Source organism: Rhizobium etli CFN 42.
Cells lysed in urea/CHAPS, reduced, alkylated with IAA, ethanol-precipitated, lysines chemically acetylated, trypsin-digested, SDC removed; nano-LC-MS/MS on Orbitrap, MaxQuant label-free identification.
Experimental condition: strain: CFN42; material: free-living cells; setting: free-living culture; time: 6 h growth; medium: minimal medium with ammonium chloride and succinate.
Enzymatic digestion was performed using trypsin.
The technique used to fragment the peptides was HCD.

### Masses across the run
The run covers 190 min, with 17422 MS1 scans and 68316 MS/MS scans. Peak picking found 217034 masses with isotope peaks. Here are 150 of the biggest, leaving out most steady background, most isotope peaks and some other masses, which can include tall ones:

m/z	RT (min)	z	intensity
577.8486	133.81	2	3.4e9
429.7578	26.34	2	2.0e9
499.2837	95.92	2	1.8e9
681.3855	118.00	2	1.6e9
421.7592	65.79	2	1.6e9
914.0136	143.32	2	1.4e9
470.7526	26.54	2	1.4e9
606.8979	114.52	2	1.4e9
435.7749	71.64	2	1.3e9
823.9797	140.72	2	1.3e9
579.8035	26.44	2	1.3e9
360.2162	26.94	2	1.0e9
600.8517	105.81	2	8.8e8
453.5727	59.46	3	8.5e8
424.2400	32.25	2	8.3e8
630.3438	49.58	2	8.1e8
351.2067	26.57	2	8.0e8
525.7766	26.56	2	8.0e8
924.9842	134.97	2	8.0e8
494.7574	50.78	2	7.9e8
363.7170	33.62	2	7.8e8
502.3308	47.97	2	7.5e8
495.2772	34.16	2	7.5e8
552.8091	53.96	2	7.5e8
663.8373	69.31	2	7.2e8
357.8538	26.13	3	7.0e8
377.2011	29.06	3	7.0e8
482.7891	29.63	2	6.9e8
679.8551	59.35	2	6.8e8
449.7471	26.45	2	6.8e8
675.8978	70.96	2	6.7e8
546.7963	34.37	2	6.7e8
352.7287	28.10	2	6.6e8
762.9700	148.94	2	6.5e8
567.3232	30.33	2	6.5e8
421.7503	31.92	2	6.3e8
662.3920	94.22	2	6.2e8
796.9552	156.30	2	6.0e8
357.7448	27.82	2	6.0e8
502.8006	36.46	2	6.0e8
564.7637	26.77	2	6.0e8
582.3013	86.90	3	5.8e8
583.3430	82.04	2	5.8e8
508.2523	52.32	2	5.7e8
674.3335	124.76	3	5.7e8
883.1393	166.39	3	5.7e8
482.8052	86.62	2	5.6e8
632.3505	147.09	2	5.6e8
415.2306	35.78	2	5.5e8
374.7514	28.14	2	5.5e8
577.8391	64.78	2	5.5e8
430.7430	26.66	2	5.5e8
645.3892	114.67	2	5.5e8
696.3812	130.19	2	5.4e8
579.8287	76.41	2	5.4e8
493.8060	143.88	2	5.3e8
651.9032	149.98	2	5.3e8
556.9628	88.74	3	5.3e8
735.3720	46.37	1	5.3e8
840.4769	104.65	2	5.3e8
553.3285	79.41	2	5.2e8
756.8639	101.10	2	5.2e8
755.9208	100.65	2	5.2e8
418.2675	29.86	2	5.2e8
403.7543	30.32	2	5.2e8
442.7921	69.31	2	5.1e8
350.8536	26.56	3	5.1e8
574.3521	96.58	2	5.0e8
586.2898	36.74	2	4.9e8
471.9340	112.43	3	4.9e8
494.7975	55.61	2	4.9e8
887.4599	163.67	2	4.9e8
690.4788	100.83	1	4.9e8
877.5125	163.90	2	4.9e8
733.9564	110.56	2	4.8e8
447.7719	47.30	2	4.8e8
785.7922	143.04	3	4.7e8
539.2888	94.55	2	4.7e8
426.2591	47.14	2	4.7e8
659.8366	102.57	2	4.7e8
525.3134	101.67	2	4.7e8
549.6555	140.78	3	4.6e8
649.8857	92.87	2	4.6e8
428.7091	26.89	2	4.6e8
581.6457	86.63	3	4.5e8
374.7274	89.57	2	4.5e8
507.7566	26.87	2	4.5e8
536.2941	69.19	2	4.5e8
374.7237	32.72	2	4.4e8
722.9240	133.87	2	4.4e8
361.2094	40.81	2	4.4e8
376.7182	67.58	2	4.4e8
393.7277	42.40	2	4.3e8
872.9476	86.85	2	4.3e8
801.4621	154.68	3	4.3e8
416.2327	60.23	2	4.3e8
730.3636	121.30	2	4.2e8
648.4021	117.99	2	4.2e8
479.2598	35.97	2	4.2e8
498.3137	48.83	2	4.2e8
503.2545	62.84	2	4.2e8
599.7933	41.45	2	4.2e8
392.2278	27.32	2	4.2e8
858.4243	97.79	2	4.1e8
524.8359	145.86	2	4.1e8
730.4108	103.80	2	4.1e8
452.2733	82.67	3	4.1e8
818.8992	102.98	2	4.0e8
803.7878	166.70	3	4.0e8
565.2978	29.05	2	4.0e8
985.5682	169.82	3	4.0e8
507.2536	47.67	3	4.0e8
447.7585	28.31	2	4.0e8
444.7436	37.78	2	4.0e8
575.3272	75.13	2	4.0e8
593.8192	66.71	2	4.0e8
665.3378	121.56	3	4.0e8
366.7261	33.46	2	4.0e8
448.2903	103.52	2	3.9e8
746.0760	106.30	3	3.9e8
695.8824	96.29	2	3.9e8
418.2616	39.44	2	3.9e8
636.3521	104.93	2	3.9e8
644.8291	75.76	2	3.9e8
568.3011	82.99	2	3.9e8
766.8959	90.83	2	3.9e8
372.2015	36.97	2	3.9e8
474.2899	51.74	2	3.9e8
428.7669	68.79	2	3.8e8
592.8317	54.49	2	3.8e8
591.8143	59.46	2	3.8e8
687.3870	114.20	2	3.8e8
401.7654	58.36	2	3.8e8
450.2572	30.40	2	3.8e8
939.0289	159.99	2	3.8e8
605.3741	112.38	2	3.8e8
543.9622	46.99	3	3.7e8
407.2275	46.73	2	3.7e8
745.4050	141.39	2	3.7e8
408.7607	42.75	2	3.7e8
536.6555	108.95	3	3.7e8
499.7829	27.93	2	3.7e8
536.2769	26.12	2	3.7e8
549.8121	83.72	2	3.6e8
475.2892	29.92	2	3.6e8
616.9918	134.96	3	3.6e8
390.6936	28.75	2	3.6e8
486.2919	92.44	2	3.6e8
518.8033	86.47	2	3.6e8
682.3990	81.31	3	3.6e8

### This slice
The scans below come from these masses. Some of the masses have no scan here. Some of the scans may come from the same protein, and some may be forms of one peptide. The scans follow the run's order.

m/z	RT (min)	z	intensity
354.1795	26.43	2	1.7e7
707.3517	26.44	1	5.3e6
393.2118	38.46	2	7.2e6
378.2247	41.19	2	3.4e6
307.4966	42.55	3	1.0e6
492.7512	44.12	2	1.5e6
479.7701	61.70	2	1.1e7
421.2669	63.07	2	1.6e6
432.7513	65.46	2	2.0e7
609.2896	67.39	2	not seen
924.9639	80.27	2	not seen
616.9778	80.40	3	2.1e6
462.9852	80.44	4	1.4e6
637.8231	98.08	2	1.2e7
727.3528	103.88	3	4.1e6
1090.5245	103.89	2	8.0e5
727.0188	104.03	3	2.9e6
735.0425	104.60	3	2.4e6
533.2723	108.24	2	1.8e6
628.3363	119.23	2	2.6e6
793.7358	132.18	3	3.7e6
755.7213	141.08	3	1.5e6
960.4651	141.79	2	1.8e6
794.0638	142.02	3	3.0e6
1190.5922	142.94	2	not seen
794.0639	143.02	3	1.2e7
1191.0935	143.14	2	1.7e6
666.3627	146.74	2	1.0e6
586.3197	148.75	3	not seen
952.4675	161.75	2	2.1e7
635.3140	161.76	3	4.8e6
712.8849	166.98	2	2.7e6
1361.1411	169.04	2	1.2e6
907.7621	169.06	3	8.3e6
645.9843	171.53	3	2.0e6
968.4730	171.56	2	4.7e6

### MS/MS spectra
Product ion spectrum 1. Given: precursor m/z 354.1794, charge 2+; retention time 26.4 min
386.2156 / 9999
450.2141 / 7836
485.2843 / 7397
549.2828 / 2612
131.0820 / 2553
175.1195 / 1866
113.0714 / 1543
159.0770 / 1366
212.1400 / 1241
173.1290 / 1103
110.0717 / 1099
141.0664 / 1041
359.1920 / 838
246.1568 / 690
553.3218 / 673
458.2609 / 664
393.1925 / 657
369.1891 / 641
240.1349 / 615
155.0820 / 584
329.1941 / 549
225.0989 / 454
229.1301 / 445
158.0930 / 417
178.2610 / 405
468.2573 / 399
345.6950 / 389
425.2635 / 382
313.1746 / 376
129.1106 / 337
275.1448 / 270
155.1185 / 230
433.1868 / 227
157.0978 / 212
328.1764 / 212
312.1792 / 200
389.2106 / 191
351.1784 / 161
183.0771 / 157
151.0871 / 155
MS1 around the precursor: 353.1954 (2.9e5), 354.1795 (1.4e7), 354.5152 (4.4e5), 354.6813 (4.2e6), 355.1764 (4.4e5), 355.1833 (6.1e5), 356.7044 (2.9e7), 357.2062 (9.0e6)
Rank 1: GTVGM[Oxidation]AR (confident, 99%)
From: Peptidyl-prolyl cis-trans isomerase (ppiA, Q2K8D8)
Peak identities:
ion	m/z
y4-CH4SO	386.2156
y4	450.2141
y5-CH4SO	485.2843
y5	549.2828
a2	131.0820
y1	175.1195
b2	159.0770
b2-H2O	141.0664
y2	246.1568
y3	393.1925
b3-H2O	240.1349
y3-CH4SO	329.1941
y2-NH3	229.1301
y1-NH3	158.0930
y5 2+	275.1448
y4-NH3	433.1868
internal-VG	157.0978

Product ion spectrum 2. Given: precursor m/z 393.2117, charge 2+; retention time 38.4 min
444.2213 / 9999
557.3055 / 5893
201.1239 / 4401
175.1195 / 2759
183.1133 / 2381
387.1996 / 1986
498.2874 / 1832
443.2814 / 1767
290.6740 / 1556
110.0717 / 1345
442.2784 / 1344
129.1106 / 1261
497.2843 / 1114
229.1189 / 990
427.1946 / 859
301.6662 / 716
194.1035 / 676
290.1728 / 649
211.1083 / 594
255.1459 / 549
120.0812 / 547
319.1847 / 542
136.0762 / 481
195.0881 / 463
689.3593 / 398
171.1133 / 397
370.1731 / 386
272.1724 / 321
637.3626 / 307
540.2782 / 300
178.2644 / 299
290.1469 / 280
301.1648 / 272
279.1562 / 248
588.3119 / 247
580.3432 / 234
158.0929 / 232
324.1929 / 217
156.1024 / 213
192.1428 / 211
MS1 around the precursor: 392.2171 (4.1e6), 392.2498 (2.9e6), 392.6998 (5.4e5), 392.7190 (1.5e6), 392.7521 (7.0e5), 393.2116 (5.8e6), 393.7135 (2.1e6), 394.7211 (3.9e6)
Rank 1: EVIGPDR (tentative, 45%); alternatively EVLGPDR (tentative, 45%)
The sequence fits with Ile and with Leu.
From: Probable mandelate racemase protein (RHE_PE00430, Q2JZW8)
Peak identities (top candidate):
ion	m/z
y4	444.2213
y5	557.3055
a2	201.1239
y1	175.1195
y3	387.1996
b2	229.1189
y4-NH3	427.1946
b2-H2O	211.1083
internal-IG	171.1133
y3-NH3	370.1731
y5-NH3	540.2782
y2	290.1469
y5 2+	279.1562
y1-NH3	158.0929
b3-H2O	324.1929

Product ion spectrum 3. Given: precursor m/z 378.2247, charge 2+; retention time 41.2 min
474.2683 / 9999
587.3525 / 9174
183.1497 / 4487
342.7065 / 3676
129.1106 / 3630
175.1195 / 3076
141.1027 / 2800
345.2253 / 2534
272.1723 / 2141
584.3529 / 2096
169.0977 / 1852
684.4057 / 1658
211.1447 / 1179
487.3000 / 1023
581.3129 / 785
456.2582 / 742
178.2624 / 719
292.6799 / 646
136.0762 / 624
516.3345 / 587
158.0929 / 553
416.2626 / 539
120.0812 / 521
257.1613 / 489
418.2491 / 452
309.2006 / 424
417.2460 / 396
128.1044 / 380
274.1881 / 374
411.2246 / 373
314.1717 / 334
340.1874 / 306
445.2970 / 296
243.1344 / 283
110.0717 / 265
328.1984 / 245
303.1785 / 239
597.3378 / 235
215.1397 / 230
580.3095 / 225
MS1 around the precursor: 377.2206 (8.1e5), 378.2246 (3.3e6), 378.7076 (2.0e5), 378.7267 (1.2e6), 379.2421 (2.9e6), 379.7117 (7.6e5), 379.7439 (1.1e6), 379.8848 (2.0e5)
Rank 1: APIEAVR (leaning, 80%); alternatively APLEAVR (doubtful, 15%)
The sequence fits with Ile and with Leu.
From: Ribokinase (rbsK, Q2K1E5)
Peak identities (top candidate):
ion	m/z
y4	474.2683
y5	587.3525
internal-PI-CO	183.1497
y6 2+	342.7065
y1	175.1195
a2	141.1027
y3	345.2253
b2	169.0977
y6	684.4057
internal-PI	211.1447
y4-H2O	456.2582
y1-NH3	158.0929
y2-NH3	257.1613
y2	274.1881
b4	411.2246
internal-IEA	314.1717
internal-PIE	340.1874
internal-IE	243.1344
y3-NH3	328.1984
internal-IE-CO	215.1397

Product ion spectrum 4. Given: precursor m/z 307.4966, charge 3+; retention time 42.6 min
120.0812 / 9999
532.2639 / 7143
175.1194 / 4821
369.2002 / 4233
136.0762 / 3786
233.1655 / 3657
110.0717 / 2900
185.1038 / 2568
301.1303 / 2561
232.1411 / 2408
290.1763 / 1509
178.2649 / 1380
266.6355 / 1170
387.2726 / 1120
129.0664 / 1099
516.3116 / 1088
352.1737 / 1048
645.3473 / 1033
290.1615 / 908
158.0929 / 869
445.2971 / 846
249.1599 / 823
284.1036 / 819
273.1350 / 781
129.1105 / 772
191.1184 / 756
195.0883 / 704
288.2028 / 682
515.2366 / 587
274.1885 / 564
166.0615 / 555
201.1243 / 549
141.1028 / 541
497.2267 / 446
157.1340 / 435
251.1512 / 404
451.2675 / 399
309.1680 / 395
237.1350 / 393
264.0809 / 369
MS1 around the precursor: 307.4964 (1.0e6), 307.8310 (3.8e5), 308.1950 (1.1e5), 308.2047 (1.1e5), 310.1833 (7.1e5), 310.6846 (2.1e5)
Rank 1: GAFIYHGR (confident, 99%)
From: Large ribosomal subunit protein uL18 (rplR, Q2K9K0)
Peak identities:
ion	m/z
F immonium	120.0812
y4	532.2639
y1	175.1194
y3	369.2002
Y immonium	136.0762
H immonium	110.0717
y3 2+	185.1038
internal-YH	301.1303
y2	232.1411
y4 2+	266.6355
b2	129.0664
y3-NH3	352.1737
y5	645.3473
y1-NH3	158.0929
internal-YH-CO	273.1350
internal-HG	195.0883
y4-NH3	515.2366

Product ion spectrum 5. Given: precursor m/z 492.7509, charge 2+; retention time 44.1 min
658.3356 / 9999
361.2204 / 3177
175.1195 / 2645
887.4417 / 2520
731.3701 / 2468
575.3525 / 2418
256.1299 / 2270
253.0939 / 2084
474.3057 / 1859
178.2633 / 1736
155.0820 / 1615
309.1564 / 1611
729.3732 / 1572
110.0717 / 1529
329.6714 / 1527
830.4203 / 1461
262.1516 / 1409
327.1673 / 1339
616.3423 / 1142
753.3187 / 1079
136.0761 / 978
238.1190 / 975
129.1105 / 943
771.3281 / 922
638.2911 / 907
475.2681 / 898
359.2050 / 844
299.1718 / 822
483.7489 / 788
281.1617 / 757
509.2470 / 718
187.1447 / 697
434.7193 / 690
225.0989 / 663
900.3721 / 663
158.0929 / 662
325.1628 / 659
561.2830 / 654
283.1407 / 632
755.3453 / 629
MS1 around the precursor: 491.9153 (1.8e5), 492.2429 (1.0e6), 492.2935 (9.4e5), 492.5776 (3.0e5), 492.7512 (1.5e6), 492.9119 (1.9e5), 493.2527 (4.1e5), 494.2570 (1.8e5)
Rank 1: PGTAPAMPSR (confident, 99%)
From: Ribokinase (rbsK, Q2K1E5)
Peak identities:
ion	m/z
y6	658.3356
y1	175.1195
y9	887.4417
b3	256.1299
b2	155.0820
b4-H2O	309.1564
y7	729.3732
y6 2+	329.6714
y8	830.4203
y2	262.1516
b4	327.1673
b3-H2O	238.1190
y3	359.2050
a4	299.1718
p-H2O 2+	483.7489
y1-NH3	158.0929
y5	561.2830

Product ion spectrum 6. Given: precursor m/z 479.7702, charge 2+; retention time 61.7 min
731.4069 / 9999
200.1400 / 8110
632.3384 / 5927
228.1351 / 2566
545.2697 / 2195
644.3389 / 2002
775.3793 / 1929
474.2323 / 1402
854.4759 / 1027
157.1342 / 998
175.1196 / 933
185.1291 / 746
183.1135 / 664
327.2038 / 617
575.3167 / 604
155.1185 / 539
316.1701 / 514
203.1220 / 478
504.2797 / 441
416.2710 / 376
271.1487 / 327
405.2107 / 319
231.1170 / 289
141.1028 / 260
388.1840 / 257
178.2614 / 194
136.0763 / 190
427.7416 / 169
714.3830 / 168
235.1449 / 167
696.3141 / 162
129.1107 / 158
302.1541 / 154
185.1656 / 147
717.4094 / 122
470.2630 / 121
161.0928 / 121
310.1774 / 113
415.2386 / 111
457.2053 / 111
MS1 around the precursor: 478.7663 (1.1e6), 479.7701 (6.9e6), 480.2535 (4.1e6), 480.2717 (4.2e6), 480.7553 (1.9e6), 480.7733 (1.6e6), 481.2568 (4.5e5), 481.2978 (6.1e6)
Rank 1: NIVGAVTER (confident, 99%)
From: Hypothetical conserved protein (RHE_CH02912, Q2K656)
Peak identities:
ion	m/z
y7	731.4069
a2	200.1400
y6	632.3384
b2	228.1351
y1	175.1196
b3	327.2038
y5	575.3167
y4	504.2797
y3	405.2107
y3-NH3	388.1840
y7-NH3	714.3830
b3-NH3	310.1774

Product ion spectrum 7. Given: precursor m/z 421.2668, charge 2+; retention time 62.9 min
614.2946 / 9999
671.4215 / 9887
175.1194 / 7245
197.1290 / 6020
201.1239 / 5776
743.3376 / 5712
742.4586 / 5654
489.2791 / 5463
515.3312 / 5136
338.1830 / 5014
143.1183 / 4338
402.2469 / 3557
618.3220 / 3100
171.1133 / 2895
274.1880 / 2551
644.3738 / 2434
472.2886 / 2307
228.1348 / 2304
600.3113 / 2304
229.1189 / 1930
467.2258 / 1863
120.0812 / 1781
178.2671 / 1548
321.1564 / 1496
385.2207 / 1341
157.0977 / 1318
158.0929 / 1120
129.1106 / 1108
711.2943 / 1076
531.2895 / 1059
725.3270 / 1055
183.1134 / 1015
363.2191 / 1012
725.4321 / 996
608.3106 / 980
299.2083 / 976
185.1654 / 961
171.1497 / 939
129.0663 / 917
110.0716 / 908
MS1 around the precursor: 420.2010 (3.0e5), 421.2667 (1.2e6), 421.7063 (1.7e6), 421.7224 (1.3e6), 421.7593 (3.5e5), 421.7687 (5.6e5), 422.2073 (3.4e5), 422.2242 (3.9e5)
Rank 1: VAGVILNR (confident, 99%)
From: Hydrogenobyrinate a,c-diamide synthase (cobB, Q2K7C6)
Peak identities:
ion	m/z
y6	671.4215
y1	175.1194
y7	742.4586
y4	515.3312
a2	143.1183
y3	402.2469
b2	171.1133
b3	228.1348
y3-NH3	385.2207
y1-NH3	158.0929
y7-NH3 2+	363.2191
y7-NH3	725.4321

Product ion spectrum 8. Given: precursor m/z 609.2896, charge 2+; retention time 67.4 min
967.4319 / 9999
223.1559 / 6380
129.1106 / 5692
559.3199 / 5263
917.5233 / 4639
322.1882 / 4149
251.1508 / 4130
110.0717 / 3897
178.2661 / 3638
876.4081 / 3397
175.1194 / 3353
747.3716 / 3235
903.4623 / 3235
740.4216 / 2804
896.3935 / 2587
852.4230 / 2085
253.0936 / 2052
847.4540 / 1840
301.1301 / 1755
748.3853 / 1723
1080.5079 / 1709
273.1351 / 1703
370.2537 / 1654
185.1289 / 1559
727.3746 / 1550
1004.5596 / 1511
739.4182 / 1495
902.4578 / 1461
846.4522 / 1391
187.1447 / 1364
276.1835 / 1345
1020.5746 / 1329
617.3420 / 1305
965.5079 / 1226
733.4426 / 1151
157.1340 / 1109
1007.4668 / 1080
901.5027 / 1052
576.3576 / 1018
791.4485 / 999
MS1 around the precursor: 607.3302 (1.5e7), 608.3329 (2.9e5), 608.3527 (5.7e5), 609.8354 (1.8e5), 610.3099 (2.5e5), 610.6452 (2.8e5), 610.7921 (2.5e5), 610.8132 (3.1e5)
Rank 1: HIAGMSPSDFR (leaning, 75%)
From: Probable transcriptional regulator protein, AraC family (RHE_PB00151, Q2K279), if the peptide is right
Peak identities:
ion	m/z
y9	967.4319
a2	223.1559
b3	322.1882
b2	251.1508
H immonium	110.0717
y1	175.1194
b9	896.3935
y10	1080.5079

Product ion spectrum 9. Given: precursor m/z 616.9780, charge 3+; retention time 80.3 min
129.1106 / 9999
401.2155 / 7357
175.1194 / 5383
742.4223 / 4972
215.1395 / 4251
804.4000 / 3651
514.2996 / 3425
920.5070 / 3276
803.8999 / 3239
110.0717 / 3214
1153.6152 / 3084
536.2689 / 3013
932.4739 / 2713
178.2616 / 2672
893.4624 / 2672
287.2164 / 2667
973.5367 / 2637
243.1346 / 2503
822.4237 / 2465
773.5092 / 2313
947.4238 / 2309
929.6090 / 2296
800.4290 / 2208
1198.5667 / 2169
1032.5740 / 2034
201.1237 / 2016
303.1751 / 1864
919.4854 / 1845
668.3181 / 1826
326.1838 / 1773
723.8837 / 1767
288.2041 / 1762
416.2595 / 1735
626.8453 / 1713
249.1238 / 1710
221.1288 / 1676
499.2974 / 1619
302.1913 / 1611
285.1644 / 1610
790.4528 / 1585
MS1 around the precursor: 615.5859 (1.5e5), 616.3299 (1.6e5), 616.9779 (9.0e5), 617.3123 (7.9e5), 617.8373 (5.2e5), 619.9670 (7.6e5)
Rank 1: LEC[Carbamidomethyl]GHVFLAGNHLPER (confident, 99%)
From: Hypothetical conserved protein (RHE_CH03145, Q2K5H5)
Peak identities:
ion	m/z
y3	401.2155
y1	175.1194
a2	215.1395
y14 2+ 13C	804.4000
y4	514.2996
y14 2+	803.8999
H immonium	110.0717
y10	1153.6152
y14 3+	536.2689
y8	893.4624
b2	243.1346
y7	822.4237
b11	1198.5667
b12 2+	668.3181
y5 2+	326.1838
y13 2+	723.8837
y11 2+	626.8453

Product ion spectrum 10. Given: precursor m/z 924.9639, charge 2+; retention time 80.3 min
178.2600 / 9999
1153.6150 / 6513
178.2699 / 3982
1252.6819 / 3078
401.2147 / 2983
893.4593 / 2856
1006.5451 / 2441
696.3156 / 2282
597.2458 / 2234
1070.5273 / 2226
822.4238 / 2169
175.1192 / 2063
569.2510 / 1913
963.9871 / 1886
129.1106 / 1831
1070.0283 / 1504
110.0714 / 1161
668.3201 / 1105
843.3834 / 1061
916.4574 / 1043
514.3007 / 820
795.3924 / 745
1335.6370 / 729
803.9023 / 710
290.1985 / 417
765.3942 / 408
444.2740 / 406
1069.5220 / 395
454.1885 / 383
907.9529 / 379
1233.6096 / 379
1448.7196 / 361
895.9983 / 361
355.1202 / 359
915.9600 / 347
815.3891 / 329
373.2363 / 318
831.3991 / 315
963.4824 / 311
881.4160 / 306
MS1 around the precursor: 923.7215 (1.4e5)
Same neutral mass as scan 9, at another charge and at about the same time. Recurring here: that scan's b12 2+, y1, y3, y4, y7, y8, y10 and y14 2+.
Rank 1: LEC[Carbamidomethyl]GHVFLAGNHLPER (confident, 99%)
From: Hypothetical conserved protein (RHE_CH03145, Q2K5H5)
Peak identities:
ion	m/z
y10	1153.6150
y11	1252.6819
y3	401.2147
y8	893.4593
y9	1006.5451
b6	696.3156
b5	597.2458
y7	822.4238
y1	175.1192
a5	569.2510
H immonium	110.0714
b12 2+	668.3201
b7	843.3834
p-NH3 2+	916.4574
y4	514.3007
y14-NH3 2+	795.3924
b12	1335.6370
y14 2+	803.9023
internal-C[Carbamidomethyl]GHV	454.1885
b13	1448.7196
internal-C[Carbamidomethyl]GH	355.1202
p-H2O 2+	915.9600
a7	815.3891

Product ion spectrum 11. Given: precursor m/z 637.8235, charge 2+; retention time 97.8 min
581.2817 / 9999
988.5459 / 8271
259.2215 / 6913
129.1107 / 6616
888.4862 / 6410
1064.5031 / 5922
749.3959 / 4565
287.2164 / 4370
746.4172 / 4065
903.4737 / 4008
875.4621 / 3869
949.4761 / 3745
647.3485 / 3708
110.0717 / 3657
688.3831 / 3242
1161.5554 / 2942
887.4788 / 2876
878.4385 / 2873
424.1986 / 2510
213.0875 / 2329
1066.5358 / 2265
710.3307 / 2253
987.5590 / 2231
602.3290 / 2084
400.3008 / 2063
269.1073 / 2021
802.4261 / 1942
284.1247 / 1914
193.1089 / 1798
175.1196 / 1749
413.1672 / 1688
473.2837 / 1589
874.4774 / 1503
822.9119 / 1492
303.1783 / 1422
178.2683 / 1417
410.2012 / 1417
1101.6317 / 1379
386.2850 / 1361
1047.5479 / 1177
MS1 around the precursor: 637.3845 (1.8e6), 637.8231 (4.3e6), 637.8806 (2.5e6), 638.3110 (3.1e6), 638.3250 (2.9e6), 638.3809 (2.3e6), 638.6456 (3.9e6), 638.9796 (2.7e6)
Rank 1: IPDAEFEAVGAR (confident, 99%)
From: proton-translocating NAD(P)(+) transhydrogenase (pntA2, Q2K468)
Peak identities:
ion	m/z
y11 2+	581.2817
y10	1064.5031
y7	749.3959
y9	949.4761
y11	1161.5554
y8	878.4385
y6	602.3290
internal-PDA	284.1247
y1	175.1196
internal-PDAE	413.1672
y5	473.2837
y3	303.1783

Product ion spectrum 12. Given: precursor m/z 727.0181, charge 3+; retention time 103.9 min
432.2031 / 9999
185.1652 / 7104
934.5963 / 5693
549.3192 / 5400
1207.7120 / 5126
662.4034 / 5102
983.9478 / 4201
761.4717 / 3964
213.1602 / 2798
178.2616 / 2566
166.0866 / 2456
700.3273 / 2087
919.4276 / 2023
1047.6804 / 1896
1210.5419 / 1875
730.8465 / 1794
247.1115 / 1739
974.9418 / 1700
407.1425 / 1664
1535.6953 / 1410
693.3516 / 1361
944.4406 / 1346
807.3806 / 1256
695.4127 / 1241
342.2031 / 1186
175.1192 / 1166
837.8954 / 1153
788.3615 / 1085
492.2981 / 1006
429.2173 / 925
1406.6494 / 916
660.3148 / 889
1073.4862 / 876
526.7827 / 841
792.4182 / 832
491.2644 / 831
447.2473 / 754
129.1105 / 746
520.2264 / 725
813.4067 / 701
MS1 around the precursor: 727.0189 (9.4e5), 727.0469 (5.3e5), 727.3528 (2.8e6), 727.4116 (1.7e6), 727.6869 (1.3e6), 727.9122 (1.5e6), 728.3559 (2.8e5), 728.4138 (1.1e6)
Rank 1: VIEYVDHLHEHFLDPC[Carbamidomethyl]R (confident, 99%)
From: Probable mandelate racemase protein (RHE_PE00430, Q2JZW8)
Peak identities:
ion	m/z
y3	432.2031
a2	185.1652
y15 2+	983.9478
b2	213.1602
y14 2+	919.4276
y9	1210.5419
y11 2+	730.8465
y15-H2O 2+	974.9418
y7	944.4406
y6	807.3806
b3	342.2031
y1	175.1192
y13 2+	837.8954
y12 2+	788.3615
y5	660.3148
y8	1073.4862

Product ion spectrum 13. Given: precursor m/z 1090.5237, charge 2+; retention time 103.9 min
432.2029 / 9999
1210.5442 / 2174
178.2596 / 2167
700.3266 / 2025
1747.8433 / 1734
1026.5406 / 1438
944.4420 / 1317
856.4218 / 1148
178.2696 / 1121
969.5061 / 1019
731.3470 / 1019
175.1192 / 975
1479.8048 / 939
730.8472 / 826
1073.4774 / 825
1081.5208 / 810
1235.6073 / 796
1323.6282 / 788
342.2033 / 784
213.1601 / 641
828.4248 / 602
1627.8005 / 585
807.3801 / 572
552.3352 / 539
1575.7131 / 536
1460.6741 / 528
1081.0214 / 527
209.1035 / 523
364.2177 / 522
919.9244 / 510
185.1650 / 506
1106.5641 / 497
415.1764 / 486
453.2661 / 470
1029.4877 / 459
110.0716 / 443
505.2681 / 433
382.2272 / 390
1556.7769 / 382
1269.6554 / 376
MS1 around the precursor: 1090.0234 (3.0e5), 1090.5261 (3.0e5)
Rank 1: VIEYVDHLHEHFLDPC[Carbamidomethyl]R isolated at M+1 (confident, 99%)
From: Probable mandelate racemase protein (RHE_PE00430, Q2JZW8)
Peak identities:
ion	m/z
y3	432.2029
y9	1210.5442
b14	1747.8433
y7	944.4420
b7	856.4218
b8	969.5061
y11 2+ 13C	731.3470
y1	175.1192
y11 2+	730.8472
y8	1073.4774
p-NH3 2+	1081.5208
b10	1235.6073
y10	1323.6282
b3	342.2033
b2	213.1601
a7	828.4248
y6	807.3801
y12	1575.7131
y11	1460.6741
p-H2O 2+	1081.0214
a2	185.1650
b9	1106.5641
y3-NH3	415.1764
H immonium	110.0716
b4	505.2681

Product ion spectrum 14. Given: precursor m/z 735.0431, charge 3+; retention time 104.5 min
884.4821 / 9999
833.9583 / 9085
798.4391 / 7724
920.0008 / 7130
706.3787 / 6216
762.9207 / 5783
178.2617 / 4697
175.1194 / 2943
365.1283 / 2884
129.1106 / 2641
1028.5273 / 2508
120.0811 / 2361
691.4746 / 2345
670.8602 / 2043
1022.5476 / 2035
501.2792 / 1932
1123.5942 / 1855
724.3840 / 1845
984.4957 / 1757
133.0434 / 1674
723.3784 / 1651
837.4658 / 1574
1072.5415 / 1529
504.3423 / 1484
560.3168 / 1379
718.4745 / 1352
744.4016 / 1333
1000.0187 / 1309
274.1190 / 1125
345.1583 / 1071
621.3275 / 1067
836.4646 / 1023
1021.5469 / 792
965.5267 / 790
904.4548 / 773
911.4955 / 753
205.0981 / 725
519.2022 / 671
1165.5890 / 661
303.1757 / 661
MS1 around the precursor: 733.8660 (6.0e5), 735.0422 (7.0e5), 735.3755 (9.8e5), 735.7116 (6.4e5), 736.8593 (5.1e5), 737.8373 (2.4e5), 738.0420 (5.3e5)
Rank 1: FGC[Carbamidomethyl]ATAAIAVTRPGTAPAMPSR (confident, 99%)
From: Ribokinase (rbsK, Q2K1E5)
Peak identities:
ion	m/z
y18 2+	884.4821
y17 2+	833.9583
y16 2+	798.4391
y19 2+	920.0008
y14 2+	706.3787
y15 2+	762.9207
y1	175.1194
b3	365.1283
y21 2+	1028.5273
F immonium	120.0811
y13 2+	670.8602
y10	984.4957
C(cam) immonium	133.0434
y20 2+	1000.0187
y12 2+	621.3275
y19-NH3 2+	911.4955
b2	205.0981
b5-H2O	519.2022

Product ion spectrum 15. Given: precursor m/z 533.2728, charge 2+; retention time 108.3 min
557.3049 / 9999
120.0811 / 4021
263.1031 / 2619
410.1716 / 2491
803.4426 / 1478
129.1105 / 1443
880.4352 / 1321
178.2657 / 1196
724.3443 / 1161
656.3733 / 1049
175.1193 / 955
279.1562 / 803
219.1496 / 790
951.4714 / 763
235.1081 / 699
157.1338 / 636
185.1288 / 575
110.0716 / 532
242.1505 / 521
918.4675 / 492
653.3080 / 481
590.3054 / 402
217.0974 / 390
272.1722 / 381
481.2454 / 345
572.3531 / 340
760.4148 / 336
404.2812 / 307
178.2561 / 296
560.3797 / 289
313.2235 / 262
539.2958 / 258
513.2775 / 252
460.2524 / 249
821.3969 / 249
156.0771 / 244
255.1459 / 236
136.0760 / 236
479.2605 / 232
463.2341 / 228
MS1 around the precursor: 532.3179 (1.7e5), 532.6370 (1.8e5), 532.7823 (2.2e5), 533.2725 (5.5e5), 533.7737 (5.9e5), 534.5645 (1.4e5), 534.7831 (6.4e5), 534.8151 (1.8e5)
Rank 1: FDFVPSTPR (confident, 99%)
From: Cyclic di-GMP-binding protein (celB, Q2K9Z0)
Peak identities:
ion	m/z
y5	557.3049
F immonium	120.0811
b2	263.1031
b3	410.1716
y7	803.4426
y6	656.3733
y1	175.1193
y5 2+	279.1562
a2	235.1081
y8	918.4675
y2	272.1722
y5-H2O	539.2958
y4	460.2524
y2-NH3	255.1459

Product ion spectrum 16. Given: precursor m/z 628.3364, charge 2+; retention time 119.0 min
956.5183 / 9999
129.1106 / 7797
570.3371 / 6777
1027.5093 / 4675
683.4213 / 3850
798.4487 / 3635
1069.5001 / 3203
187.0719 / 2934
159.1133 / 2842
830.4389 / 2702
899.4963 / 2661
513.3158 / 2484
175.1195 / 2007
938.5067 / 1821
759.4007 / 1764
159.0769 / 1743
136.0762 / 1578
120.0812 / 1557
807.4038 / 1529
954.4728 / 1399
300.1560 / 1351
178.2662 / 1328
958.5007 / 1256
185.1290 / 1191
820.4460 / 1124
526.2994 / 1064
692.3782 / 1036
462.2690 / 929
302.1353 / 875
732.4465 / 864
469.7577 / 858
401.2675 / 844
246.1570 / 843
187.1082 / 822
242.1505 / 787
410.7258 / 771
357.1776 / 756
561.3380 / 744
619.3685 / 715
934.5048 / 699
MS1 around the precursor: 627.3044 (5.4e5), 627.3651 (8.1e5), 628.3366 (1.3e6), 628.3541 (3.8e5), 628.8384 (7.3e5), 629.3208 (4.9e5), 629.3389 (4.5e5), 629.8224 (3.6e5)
Rank 1: DALGTDLGPAGLR (confident, 99%)
From: Hydrogenobyrinate a,c-diamide synthase (cobB, Q2K7C6)
Peak identities:
ion	m/z
y10	956.5183
y6	570.3371
y7	683.4213
y8	798.4487
b2	187.0719
y9	899.4963
y5	513.3158
y1	175.1195
y10-H2O	938.5067
a2	159.0769
b3	300.1560
internal-AL	185.1290
y11-H2O 2+	526.2994
y10-H2O 2+	469.7577
internal-ALG	242.1505
b4	357.1776
Looks chimeric with: SVDFDMVSVTR [z=2] - b2 187.1082, b3 302.1353, y4 462.2690, y5 561.3380, y6 692.3782, y7 807.4038, y8 954.4728, y9 1069.5001

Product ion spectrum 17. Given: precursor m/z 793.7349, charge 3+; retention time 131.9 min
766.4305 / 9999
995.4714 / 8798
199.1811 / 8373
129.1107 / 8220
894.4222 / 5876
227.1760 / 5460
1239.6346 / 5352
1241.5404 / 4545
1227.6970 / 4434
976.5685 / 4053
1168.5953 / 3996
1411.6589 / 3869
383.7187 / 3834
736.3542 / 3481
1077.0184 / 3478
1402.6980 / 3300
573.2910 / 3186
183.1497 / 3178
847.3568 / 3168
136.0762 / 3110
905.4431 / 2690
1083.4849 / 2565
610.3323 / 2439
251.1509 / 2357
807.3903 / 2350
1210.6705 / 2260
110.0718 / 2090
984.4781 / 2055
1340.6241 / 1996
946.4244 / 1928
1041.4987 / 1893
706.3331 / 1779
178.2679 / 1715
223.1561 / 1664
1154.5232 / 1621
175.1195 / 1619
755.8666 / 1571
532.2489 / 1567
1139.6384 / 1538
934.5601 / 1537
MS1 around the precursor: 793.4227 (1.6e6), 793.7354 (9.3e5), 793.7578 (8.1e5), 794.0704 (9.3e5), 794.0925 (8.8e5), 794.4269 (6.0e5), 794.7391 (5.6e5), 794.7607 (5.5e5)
Rank 1: LLANGTADLVAVSAHVAEDQNRD (confident, 99%)
From: Hypothetical conserved protein (RHE_CH02912, Q2K656)
Peak identities:
ion	m/z
a2	199.1811
b2	227.1760
y13	1411.6589
y21 2+	1077.0184
y7	847.3568
y17 2+	905.4431
y9	1083.4849
H immonium	110.0718
y19 2+	984.4781
y12	1340.6241
y8	946.4244
y20 2+	1041.4987
y13 2+	706.3331
y10	1154.5232
y14 2+	755.8666
y4	532.2489

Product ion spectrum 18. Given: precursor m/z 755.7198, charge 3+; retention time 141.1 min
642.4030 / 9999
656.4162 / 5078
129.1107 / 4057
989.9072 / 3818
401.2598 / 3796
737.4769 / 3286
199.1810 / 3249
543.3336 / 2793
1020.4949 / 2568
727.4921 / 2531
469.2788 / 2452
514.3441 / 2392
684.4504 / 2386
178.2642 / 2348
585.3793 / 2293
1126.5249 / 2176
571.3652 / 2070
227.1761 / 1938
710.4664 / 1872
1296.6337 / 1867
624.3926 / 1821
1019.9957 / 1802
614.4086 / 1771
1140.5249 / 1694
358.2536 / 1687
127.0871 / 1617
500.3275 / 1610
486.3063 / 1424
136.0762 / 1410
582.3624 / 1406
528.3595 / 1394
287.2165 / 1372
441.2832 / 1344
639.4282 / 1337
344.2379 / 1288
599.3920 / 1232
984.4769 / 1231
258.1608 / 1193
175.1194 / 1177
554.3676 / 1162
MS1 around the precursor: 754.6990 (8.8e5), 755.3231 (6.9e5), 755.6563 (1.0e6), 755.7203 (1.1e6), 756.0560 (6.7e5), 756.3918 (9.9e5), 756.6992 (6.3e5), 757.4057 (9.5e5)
Relative to scan 17, the neutral mass is about 114.05 Da lighter. The peaks in common include scan 17's b2. Shifted by that mass, divided by the ion's charge: scan 17's y20 2+ to 984.4769 (y19 2+ here), y21 2+ to 1019.9957 (y20 2+ here).
Rank 1: LLAN[Deamidated]GTADLVAVSAHVAEDQNR (tentative, 60%)
From: Hypothetical conserved protein (RHE_CH02912, Q2K656), if the peptide is right
Peak identities:
ion	m/z
a2	199.1810
y20 2+ 13C	1020.4949
y10	1126.5249
b2	227.1761
y12	1296.6337
y20 2+	1019.9957
y19 2+	984.4769
y1	175.1194

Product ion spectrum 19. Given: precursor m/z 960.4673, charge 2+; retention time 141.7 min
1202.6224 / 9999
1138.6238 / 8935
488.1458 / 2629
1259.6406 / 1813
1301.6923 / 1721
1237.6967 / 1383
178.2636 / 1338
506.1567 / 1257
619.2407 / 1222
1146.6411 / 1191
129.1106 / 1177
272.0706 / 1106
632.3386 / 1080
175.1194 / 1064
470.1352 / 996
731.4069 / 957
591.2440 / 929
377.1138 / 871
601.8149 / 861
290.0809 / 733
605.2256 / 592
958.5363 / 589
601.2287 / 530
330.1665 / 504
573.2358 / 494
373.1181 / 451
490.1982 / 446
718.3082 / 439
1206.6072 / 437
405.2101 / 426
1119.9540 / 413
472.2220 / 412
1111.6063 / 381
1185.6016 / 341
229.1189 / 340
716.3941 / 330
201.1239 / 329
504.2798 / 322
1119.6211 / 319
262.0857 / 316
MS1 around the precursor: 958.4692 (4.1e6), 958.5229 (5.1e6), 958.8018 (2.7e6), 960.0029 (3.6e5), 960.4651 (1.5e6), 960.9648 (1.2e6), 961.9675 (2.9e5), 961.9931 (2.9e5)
Relative to scan 6, this peptide measures about 961.39 Da heavier. Shared peaks include that scan's y1, y3, y4, y6 and y7.
Rank 1: EC[Carbamidomethyl]TDIVPM[Oxidation]NIVGAVTER (confident, 99%)
From: Hypothetical conserved protein (RHE_CH02912, Q2K656)
Peak identities:
ion	m/z
y11	1202.6224
y11-CH4SO	1138.6238
b4-H2O	488.1458
y12	1301.6923
y12-CH4SO	1237.6967
b4	506.1567
b5	619.2407
b2-H2O	272.0706
y6	632.3386
y1	175.1194
y7	731.4069
a5	591.2440
internal-C[Carbamidomethyl]TD	377.1138
y11 2+	601.8149
b2	290.0809
y9	958.5363
b5-H2O	601.2287
internal-TDI	330.1665
b3-H2O	373.1181
internal-C[Carbamidomethyl]TDI	490.1982
b6	718.3082
y3	405.2101
internal-PM[Oxidation]NI	472.2220
y11-NH3	1185.6016
internal-DI	229.1189
internal-VT	201.1239
y4	504.2798
a2	262.0857

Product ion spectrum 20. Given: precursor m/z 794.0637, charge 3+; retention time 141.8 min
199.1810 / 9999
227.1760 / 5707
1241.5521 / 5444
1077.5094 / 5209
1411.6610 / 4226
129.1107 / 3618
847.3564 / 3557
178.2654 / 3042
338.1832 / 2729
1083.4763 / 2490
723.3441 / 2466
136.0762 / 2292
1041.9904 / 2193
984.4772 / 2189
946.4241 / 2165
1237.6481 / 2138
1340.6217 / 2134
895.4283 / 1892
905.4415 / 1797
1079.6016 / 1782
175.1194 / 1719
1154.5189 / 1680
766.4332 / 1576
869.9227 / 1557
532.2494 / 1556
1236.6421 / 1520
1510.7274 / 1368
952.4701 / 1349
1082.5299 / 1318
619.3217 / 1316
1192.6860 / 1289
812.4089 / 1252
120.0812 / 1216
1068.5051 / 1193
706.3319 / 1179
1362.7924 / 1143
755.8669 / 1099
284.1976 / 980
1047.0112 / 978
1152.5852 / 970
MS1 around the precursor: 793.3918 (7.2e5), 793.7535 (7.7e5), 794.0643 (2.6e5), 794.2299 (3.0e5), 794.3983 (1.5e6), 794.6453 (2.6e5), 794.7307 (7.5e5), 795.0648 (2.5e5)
Compared with scan 17, the neutral mass is about 0.99 Da heavier. Recurring here: scan 17's y9, y10, y12, y13, y13 2+, y14 2+, y17 2+ and y19 2+. Moved by the same mass, divided by the ion's charge: that scan's y20 2+ to 1041.9904, y21 2+ to 1077.5094.
Rank 1: LLAN[Deamidated]GTADLVAVSAHVAEDQNRD (confident, 99%)
From: Hypothetical conserved protein (RHE_CH02912, Q2K656)
Peak identities:
ion	m/z
a2	199.1810
b2	227.1760
y11	1241.5521
y21 2+	1077.5094
y13	1411.6610
y7	847.3564
y9	1083.4763
y20 2+	1041.9904
y19 2+	984.4772
y8	946.4241
y12	1340.6217
y17 2+	905.4415
y10	1154.5189
y16 2+	869.9227
y4	532.2494
y14	1510.7274
y15 2+	812.4089
y21-H2O 2+	1068.5051
y13 2+	706.3319
y14 2+	755.8669
internal-LVA	284.1976

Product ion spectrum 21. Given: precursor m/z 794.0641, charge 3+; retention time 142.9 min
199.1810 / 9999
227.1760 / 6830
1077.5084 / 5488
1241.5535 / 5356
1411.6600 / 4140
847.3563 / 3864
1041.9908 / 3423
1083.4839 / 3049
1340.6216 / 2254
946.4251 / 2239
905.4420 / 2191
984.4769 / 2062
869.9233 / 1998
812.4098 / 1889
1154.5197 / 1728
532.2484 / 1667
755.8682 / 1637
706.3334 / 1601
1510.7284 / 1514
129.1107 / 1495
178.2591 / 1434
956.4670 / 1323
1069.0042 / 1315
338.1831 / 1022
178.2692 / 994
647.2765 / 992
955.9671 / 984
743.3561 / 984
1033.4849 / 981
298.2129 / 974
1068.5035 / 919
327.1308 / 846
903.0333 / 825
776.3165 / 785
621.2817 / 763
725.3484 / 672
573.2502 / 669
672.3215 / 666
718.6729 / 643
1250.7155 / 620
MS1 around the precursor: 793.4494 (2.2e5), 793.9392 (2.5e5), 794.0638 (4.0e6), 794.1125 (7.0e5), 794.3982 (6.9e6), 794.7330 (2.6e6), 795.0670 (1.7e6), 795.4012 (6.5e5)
Same precursor as scan 20. Recurring here: that scan's y14, y14 2+, y15 2+, y16 2+, y17 2+, y19 2+, y20 2+ and y21 2+.
Rank 1: LLAN[Deamidated]GTADLVAVSAHVAEDQNRD (confident, 99%)
From: Hypothetical conserved protein (RHE_CH02912, Q2K656)
Peak identities:
ion	m/z
a2	199.1810
b2	227.1760
y21 2+	1077.5084
y11	1241.5535
y13	1411.6600
y7	847.3563
y20 2+	1041.9908
y9	1083.4839
y12	1340.6216
y8	946.4251
y17 2+	905.4420
y19 2+	984.4769
y16 2+	869.9233
y15 2+	812.4098
y10	1154.5197
y4	532.2484
y14 2+	755.8682
y13 2+	706.3334
y14	1510.7284
y18 2+ 13C	956.4670
y21-NH3 2+	1069.0042
y5	647.2765
y18 2+	955.9671
y20-NH3 2+	1033.4849
b3	298.2129
y21-H2O 2+	1068.5035
y6	776.3165
y11 2+	621.2817
y21 3+	718.6729

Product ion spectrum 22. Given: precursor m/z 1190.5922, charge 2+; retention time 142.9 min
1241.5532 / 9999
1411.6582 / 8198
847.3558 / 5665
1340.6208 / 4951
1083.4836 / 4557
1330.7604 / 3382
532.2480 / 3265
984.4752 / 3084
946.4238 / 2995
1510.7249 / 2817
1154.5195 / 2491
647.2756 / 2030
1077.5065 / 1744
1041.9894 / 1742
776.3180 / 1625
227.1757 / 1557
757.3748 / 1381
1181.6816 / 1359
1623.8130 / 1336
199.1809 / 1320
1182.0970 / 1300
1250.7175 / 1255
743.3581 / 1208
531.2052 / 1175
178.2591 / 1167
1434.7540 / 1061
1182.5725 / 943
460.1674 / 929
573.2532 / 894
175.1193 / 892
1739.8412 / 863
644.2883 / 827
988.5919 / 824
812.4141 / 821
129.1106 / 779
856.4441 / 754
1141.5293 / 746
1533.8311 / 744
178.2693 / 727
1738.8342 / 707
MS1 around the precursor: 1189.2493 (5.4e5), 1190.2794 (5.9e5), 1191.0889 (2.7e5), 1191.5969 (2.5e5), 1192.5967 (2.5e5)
Same neutral mass as scan 20, at another charge. Shared peaks include that scan's y11, y12, y13, y14, y15 2+, y19 2+, y20 2+ and y21 2+.
Rank 1: LLAN[Deamidated]GTADLVAVSAHVAEDQNRD (confident, 98%)
From: Hypothetical conserved protein (RHE_CH02912, Q2K656)
Peak identities:
ion	m/z
y11	1241.5532
y13	1411.6582
y7	847.3558
y12	1340.6208
y9	1083.4836
y4	532.2480
y19 2+	984.4752
y8	946.4238
y14	1510.7249
y10	1154.5195
y5	647.2756
y21 2+	1077.5065
y20 2+	1041.9894
y6	776.3180
b2	227.1757
b8	757.3748
y15	1623.8130
a2	199.1809
b15	1434.7540
y16 13C	1739.8412
y15 2+	812.4141
b16	1533.8311
y16	1738.8342

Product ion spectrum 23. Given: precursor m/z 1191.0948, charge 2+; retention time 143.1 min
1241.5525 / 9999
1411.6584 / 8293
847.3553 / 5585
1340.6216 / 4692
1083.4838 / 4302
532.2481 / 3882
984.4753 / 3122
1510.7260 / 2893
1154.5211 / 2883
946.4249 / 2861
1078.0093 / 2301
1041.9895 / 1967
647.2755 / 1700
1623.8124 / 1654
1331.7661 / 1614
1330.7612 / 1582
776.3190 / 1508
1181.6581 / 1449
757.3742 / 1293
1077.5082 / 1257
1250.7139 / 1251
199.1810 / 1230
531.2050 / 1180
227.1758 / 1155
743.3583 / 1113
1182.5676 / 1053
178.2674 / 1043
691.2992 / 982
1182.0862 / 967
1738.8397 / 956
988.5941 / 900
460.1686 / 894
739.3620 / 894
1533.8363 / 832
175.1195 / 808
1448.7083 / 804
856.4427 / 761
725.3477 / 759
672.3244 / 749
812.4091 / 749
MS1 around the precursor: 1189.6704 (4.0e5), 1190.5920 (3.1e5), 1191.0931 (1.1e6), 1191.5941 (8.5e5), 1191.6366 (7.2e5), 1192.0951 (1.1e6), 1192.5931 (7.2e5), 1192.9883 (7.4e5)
Rank 1: LLAN[Deamidated]GTADLVAVSAHVAEDQNRD isolated at M+1 (fairly confident, 90%)
From: Hypothetical conserved protein (RHE_CH02912, Q2K656)
Peak identities:
ion	m/z
y11	1241.5525
y13	1411.6584
y7	847.3553
y12	1340.6216
y9	1083.4838
y4	532.2481
y19 2+	984.4753
y14	1510.7260
y10	1154.5211
y8	946.4249
y21 2+ 13C	1078.0093
y20 2+	1041.9895
y5	647.2755
y15	1623.8124
y6	776.3190
b8	757.3742
y21 2+	1077.5082
a2	199.1810
b2	227.1758
p-NH3 2+	1182.0862
y16	1738.8397
b8-H2O	739.3620
b16	1533.8363
y15 2+	812.4091

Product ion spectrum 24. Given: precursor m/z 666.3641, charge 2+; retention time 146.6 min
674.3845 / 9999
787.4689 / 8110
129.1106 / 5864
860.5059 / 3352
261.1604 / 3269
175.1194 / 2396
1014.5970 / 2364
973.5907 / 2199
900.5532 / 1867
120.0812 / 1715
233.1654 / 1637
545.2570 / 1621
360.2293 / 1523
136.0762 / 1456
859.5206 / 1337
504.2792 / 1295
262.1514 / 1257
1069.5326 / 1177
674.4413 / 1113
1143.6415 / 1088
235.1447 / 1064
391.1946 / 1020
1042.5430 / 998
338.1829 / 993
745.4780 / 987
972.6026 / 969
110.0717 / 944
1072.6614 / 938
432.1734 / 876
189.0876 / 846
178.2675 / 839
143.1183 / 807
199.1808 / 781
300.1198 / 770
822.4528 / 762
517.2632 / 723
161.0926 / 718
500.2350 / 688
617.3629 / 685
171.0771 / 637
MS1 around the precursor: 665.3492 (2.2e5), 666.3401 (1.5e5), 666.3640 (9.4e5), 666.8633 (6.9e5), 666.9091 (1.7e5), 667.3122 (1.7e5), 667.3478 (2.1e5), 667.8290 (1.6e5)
Rank 1: unknown

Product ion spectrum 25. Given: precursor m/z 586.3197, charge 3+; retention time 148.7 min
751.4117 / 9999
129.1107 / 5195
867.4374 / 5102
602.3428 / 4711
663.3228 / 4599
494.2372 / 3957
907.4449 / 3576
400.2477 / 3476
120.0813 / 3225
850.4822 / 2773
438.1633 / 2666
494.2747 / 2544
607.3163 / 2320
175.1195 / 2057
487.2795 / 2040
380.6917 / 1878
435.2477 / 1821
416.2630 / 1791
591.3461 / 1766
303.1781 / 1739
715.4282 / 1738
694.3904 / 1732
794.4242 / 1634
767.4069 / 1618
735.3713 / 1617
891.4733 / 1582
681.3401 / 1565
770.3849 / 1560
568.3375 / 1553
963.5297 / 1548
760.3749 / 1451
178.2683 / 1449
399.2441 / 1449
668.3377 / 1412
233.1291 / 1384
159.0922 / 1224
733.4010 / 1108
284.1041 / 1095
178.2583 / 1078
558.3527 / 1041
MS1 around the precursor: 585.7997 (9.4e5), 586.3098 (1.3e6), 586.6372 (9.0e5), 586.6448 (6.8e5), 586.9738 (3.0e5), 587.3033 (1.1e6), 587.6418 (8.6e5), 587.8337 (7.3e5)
Rank 1: HEMLGLLPVVTSYAAR (fairly confident, 90%)
From: Hydrogenobyrinate a,c-diamide synthase (cobB, Q2K7C6)
Peak identities:
ion	m/z
y1	175.1195
b7	794.4242
y7	767.4069
b8	891.4733
b6	681.3401
y9	963.5297
y6	668.3377

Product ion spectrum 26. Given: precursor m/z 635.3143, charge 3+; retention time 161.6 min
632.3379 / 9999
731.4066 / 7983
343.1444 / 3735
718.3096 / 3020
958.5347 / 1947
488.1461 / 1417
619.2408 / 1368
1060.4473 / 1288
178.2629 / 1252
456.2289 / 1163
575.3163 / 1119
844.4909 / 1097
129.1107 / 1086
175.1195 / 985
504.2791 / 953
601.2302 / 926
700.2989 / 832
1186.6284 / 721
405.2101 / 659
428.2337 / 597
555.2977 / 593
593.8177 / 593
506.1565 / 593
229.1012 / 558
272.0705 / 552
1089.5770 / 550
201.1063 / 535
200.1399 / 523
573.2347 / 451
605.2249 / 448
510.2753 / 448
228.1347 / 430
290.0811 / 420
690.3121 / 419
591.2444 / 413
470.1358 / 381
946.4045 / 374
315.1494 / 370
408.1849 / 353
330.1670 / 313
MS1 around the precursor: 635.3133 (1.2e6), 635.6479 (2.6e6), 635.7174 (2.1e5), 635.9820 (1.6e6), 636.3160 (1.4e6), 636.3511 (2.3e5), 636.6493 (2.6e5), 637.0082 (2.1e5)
Against scan 19, the neutral mass is about 16.00 Da lighter. The peaks in common include that scan's b5, b6, y1, y3, y4, y6, y7 and y9. Moved by the same mass, divided by the ion's charge: that scan's y11 to 1186.6284, y11 2+ to 593.8177.
Rank 1: EC[Carbamidomethyl]TDIVPMNIVGAVTER (confident, 99%)
From: Hypothetical conserved protein (RHE_CH02912, Q2K656)
Peak identities:
ion	m/z
y6	632.3379
y7	731.4066
internal-PMN	343.1444
b6	718.3096
y9	958.5347
b4-H2O	488.1461
b5	619.2408
b9	1060.4473
internal-PMNI	456.2289
y5	575.3163
y8	844.4909
y1	175.1195
y4	504.2791
b5-H2O	601.2302
b6-H2O	700.2989
y11	1186.6284
y3	405.2101
internal-PMNIV	555.2977
y11 2+	593.8177
b4	506.1565
internal-PM	229.1012
b2-H2O	272.0705
y10	1089.5770
internal-PM-CO	201.1063
internal-NI-CO	200.1399
internal-NI	228.1347
b2	290.0811
a6	690.3121
a5	591.2444
b8	946.4045
internal-TDI	330.1670

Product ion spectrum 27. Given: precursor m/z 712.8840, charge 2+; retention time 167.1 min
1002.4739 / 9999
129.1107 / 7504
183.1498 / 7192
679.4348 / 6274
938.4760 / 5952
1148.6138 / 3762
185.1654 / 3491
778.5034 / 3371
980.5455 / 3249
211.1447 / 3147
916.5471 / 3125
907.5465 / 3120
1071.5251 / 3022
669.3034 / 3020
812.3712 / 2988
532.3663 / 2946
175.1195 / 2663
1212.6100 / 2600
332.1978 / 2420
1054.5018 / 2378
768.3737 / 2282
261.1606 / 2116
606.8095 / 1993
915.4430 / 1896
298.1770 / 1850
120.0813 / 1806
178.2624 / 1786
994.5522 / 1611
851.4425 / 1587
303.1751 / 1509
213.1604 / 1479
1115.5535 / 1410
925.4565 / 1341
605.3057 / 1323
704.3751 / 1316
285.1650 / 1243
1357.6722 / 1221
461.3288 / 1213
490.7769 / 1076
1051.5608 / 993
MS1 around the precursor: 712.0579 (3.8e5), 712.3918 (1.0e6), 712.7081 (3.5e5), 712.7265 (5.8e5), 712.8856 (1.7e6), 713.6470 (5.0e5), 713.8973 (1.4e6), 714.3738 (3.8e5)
Rank 1: VLPISFVFEAM[Oxidation]R (tentative, 50%); alternatively VIPISFVFEAM[Oxidation]R (tentative, 50%)
The sequence fits with Ile and with Leu.
From: Hypothetical conserved protein (RHE_CH02912, Q2K656)
Peak identities (top candidate):
ion	m/z
y8	1002.4739
y8-CH4SO	938.4760
y10-CH4SO	1148.6138
a2	185.1654
y5	669.3034
y1	175.1195
y10	1212.6100
y6	768.3737
y10 2+	606.8095
y7	915.4430
internal-PIS	298.1770
F immonium	120.0813
y7-CH4SO	851.4425
b2	213.1604
y9	1115.5535
y5-CH4SO	605.3057
p-NH3 2+	704.3751
y9-CH4SO	1051.5608

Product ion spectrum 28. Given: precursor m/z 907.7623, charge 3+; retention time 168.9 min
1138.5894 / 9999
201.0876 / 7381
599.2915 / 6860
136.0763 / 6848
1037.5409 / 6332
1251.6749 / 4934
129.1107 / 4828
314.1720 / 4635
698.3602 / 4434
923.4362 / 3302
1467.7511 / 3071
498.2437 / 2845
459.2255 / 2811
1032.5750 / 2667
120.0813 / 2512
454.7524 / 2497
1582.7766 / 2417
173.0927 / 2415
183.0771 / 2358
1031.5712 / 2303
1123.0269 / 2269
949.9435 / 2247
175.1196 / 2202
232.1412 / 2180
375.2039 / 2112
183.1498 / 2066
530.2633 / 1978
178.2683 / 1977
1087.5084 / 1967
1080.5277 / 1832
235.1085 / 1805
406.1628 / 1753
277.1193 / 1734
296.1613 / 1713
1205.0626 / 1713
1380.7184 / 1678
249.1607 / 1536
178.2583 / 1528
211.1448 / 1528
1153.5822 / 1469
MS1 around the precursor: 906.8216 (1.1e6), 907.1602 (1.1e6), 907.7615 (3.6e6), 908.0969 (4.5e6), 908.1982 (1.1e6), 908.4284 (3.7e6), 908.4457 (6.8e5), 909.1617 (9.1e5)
Rank 1: EALYAFEEWDSELTEPIVTHEGR (confident, 99%)
From: Hypothetical conserved protein (RHE_CH02912, Q2K656)
Peak identities:
ion	m/z
y10	1138.5894
b2	201.0876
y5	599.2915
Y immonium	136.0763
y9	1037.5409
y11	1251.6749
b3	314.1720
y6	698.3602
y13	1467.7511
y4	498.2437
b4-H2O	459.2255
F immonium	120.0813
y8 2+	454.7524
y14	1582.7766
a2	173.0927
b2-H2O	183.0771
y19 2+	1123.0269
y1	175.1196
y2	232.1412
internal-PI-CO	183.1498
b5-H2O	530.2633
y18 2+	1087.5084
internal-YA	235.1085
internal-FEE	406.1628
internal-FE	277.1193
b3-H2O	296.1613
y12	1380.7184
internal-PI	211.1448

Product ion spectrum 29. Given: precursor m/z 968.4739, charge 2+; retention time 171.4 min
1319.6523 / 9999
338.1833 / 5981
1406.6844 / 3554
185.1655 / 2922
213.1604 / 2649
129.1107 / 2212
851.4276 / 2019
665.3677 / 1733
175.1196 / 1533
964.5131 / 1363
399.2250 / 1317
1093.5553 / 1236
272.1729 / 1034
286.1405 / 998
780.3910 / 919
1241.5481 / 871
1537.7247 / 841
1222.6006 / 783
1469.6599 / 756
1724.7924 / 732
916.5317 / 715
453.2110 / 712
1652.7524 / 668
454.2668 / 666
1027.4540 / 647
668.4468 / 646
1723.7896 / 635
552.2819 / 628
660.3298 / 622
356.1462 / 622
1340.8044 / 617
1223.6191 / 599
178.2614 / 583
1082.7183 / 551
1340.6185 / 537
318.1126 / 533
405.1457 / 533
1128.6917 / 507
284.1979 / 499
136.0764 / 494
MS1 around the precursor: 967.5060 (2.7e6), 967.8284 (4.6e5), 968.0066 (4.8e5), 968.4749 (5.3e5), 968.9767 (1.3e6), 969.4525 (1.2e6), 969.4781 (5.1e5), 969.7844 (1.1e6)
Rank 1: LVADMSPEEIADIVDYR (confident, 99%)
From: Probable mandelate racemase protein (RHE_PE00430, Q2JZW8)
Peak identities:
ion	m/z
y11	1319.6523
y2	338.1833
y12	1406.6844
a2	185.1655
b2	213.1604
y7	851.4276
y5	665.3677
y1	175.1196
y8	964.5131
b4	399.2250
y9	1093.5553
internal-VAD	286.1405
y6	780.3910
y13	1537.7247
y10	1222.6006
y15 13C	1724.7924
y3	453.2110
y14	1652.7524
y15	1723.7896
y4	552.2819
y11 2+	660.3298
internal-PEE	356.1462
internal-ADM	318.1126
internal-ADMS	405.1457
b3	284.1979
Y immonium	136.0764

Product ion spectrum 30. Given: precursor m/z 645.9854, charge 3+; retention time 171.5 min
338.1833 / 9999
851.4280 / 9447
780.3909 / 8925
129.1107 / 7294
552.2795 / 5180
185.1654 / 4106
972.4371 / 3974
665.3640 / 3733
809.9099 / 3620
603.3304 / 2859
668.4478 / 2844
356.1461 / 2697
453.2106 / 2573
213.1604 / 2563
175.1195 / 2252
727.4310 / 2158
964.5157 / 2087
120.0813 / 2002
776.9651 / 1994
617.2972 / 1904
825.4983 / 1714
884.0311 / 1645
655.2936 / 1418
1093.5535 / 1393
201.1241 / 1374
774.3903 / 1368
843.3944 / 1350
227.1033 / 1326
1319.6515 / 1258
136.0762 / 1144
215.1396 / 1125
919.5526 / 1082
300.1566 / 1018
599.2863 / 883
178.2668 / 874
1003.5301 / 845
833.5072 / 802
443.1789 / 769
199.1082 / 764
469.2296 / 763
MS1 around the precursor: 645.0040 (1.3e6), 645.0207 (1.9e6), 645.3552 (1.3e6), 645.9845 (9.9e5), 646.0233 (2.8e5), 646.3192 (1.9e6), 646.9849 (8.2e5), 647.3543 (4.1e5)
The same neutral mass as scan 29, at another charge and at about the same time. The peaks in common include scan 29's y3, y4, y5, y6, y7, y8, y9 and y11.
Rank 1: LVADMSPEEIADIVDYR (confident, 99%)
From: Probable mandelate racemase protein (RHE_PE00430, Q2JZW8)
Peak identities:
ion	m/z
y2	338.1833
y7	851.4280
y6	780.3909
y4	552.2795
a2	185.1654
b9	972.4371
y5	665.3640
internal-PEE	356.1461
y3	453.2106
b2	213.1604
y1	175.1195
y8	964.5157
b6	617.2972
internal-PEEIAD	655.2936
y9	1093.5535
b8	843.3944
internal-PE	227.1033
y11	1319.6515
Y immonium	136.0762
internal-IAD	300.1566
b6-H2O	599.2863
internal-SPEE	443.1789
internal-PE-CO	199.1082
internal-PEEI	469.2296

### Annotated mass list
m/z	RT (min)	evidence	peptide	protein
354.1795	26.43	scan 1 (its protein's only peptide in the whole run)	GTVGM[Oxidation]AR	ppiA (rests on one peptide)
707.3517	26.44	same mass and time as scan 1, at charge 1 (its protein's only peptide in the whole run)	GTVGM[Oxidation]AR	ppiA (rests on one peptide)
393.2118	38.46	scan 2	EVIGPDR (I or L uncertain)	Probable mandelate racemase protein (Q2JZW8)
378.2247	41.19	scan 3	APIEAVR (I or L uncertain)	rbsK
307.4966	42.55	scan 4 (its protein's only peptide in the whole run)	GAFIYHGR	rplR (rests on one peptide)
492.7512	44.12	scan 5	PGTAPAMPSR	rbsK
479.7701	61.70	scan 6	NIVGAVTER	Hypothetical conserved protein (Q2K656)
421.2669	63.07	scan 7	VAGVILNR	cobB
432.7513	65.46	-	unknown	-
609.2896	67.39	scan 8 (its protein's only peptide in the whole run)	HIAGMSPSDFR (uncertain)	Probable transcriptional regulator protein, AraC family (Q2K279), if the peptide is right (rests on one peptide)
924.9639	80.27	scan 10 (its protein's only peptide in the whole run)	LEC[Carbamidomethyl]GHVFLAGNHLPER	Hypothetical conserved protein (Q2K5H5) (rests on one peptide)
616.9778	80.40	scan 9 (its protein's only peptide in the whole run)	LEC[Carbamidomethyl]GHVFLAGNHLPER	Hypothetical conserved protein (Q2K5H5) (rests on one peptide)
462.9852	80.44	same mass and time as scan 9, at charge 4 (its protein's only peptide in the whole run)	LEC[Carbamidomethyl]GHVFLAGNHLPER	Hypothetical conserved protein (Q2K5H5) (rests on one peptide)
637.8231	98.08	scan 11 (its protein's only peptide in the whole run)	IPDAEFEAVGAR	pntA2 (rests on one peptide)
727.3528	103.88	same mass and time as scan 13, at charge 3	VIEYVDHLHEHFLDPC[Carbamidomethyl]R isolated at M+1	Probable mandelate racemase protein (Q2JZW8)
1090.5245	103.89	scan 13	VIEYVDHLHEHFLDPC[Carbamidomethyl]R isolated at M+1	Probable mandelate racemase protein (Q2JZW8)
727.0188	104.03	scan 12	VIEYVDHLHEHFLDPC[Carbamidomethyl]R	Probable mandelate racemase protein (Q2JZW8)
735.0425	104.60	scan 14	FGC[Carbamidomethyl]ATAAIAVTRPGTAPAMPSR	rbsK
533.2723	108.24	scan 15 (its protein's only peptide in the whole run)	FDFVPSTPR	celB (rests on one peptide)
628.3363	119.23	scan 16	DALGTDLGPAGLR	cobB
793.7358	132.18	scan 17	LLANGTADLVAVSAHVAEDQNRD	Hypothetical conserved protein (Q2K656)
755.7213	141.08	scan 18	LLAN[Deamidated]GTADLVAVSAHVAEDQNR (uncertain)	Hypothetical conserved protein (Q2K656), if the peptide is right
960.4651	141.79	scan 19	EC[Carbamidomethyl]TDIVPM[Oxidation]NIVGAVTER	Hypothetical conserved protein (Q2K656)
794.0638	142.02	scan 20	LLAN[Deamidated]GTADLVAVSAHVAEDQNRD	Hypothetical conserved protein (Q2K656)
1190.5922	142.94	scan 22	LLAN[Deamidated]GTADLVAVSAHVAEDQNRD	Hypothetical conserved protein (Q2K656)
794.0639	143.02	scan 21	LLAN[Deamidated]GTADLVAVSAHVAEDQNRD	Hypothetical conserved protein (Q2K656)
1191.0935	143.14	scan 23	LLAN[Deamidated]GTADLVAVSAHVAEDQNRD isolated at M+1	Hypothetical conserved protein (Q2K656)
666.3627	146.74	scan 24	unknown	-
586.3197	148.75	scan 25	HEMLGLLPVVTSYAAR	cobB
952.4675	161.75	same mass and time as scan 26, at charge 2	EC[Carbamidomethyl]TDIVPMNIVGAVTER	Hypothetical conserved protein (Q2K656)
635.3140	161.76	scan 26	EC[Carbamidomethyl]TDIVPMNIVGAVTER	Hypothetical conserved protein (Q2K656)
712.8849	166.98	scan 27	VLPISFVFEAM[Oxidation]R (I or L uncertain)	Hypothetical conserved protein (Q2K656)
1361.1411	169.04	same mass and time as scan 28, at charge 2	EALYAFEEWDSELTEPIVTHEGR	Hypothetical conserved protein (Q2K656)
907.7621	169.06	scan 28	EALYAFEEWDSELTEPIVTHEGR	Hypothetical conserved protein (Q2K656)
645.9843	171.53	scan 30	LVADMSPEEIADIVDYR	Probable mandelate racemase protein (Q2JZW8)
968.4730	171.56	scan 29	LVADMSPEEIADIVDYR	Probable mandelate racemase protein (Q2JZW8)

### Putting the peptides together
- Scans 2, 12, 13, 29 and 30: 3 peptides of Probable mandelate racemase protein (RHE_PE00430, Q2JZW8). These scans cover residues 134-150, 236-242 and 379-395 of its 425 residues.
- Scans 3, 5 and 14: 3 peptides of Ribokinase (rbsK, Q2K1E5). These scans cover residues 271-299 of its 308 residues.
- Scans 6, 17, 19, 20, 21, 22, 23, 26, 27 and 28: 5 peptides of Hypothetical conserved protein (RHE_CH02912, Q2K656). These scans cover residues 23-74 and 105-127 of its 127 residues. Scan 18 may belong here too.
- Scans 7, 16 and 25: 3 peptides of Hydrogenobyrinate a,c-diamide synthase (cobB, Q2K7C6). These scans cover residues 142-149, 344-359 and 404-416 of its 435 residues.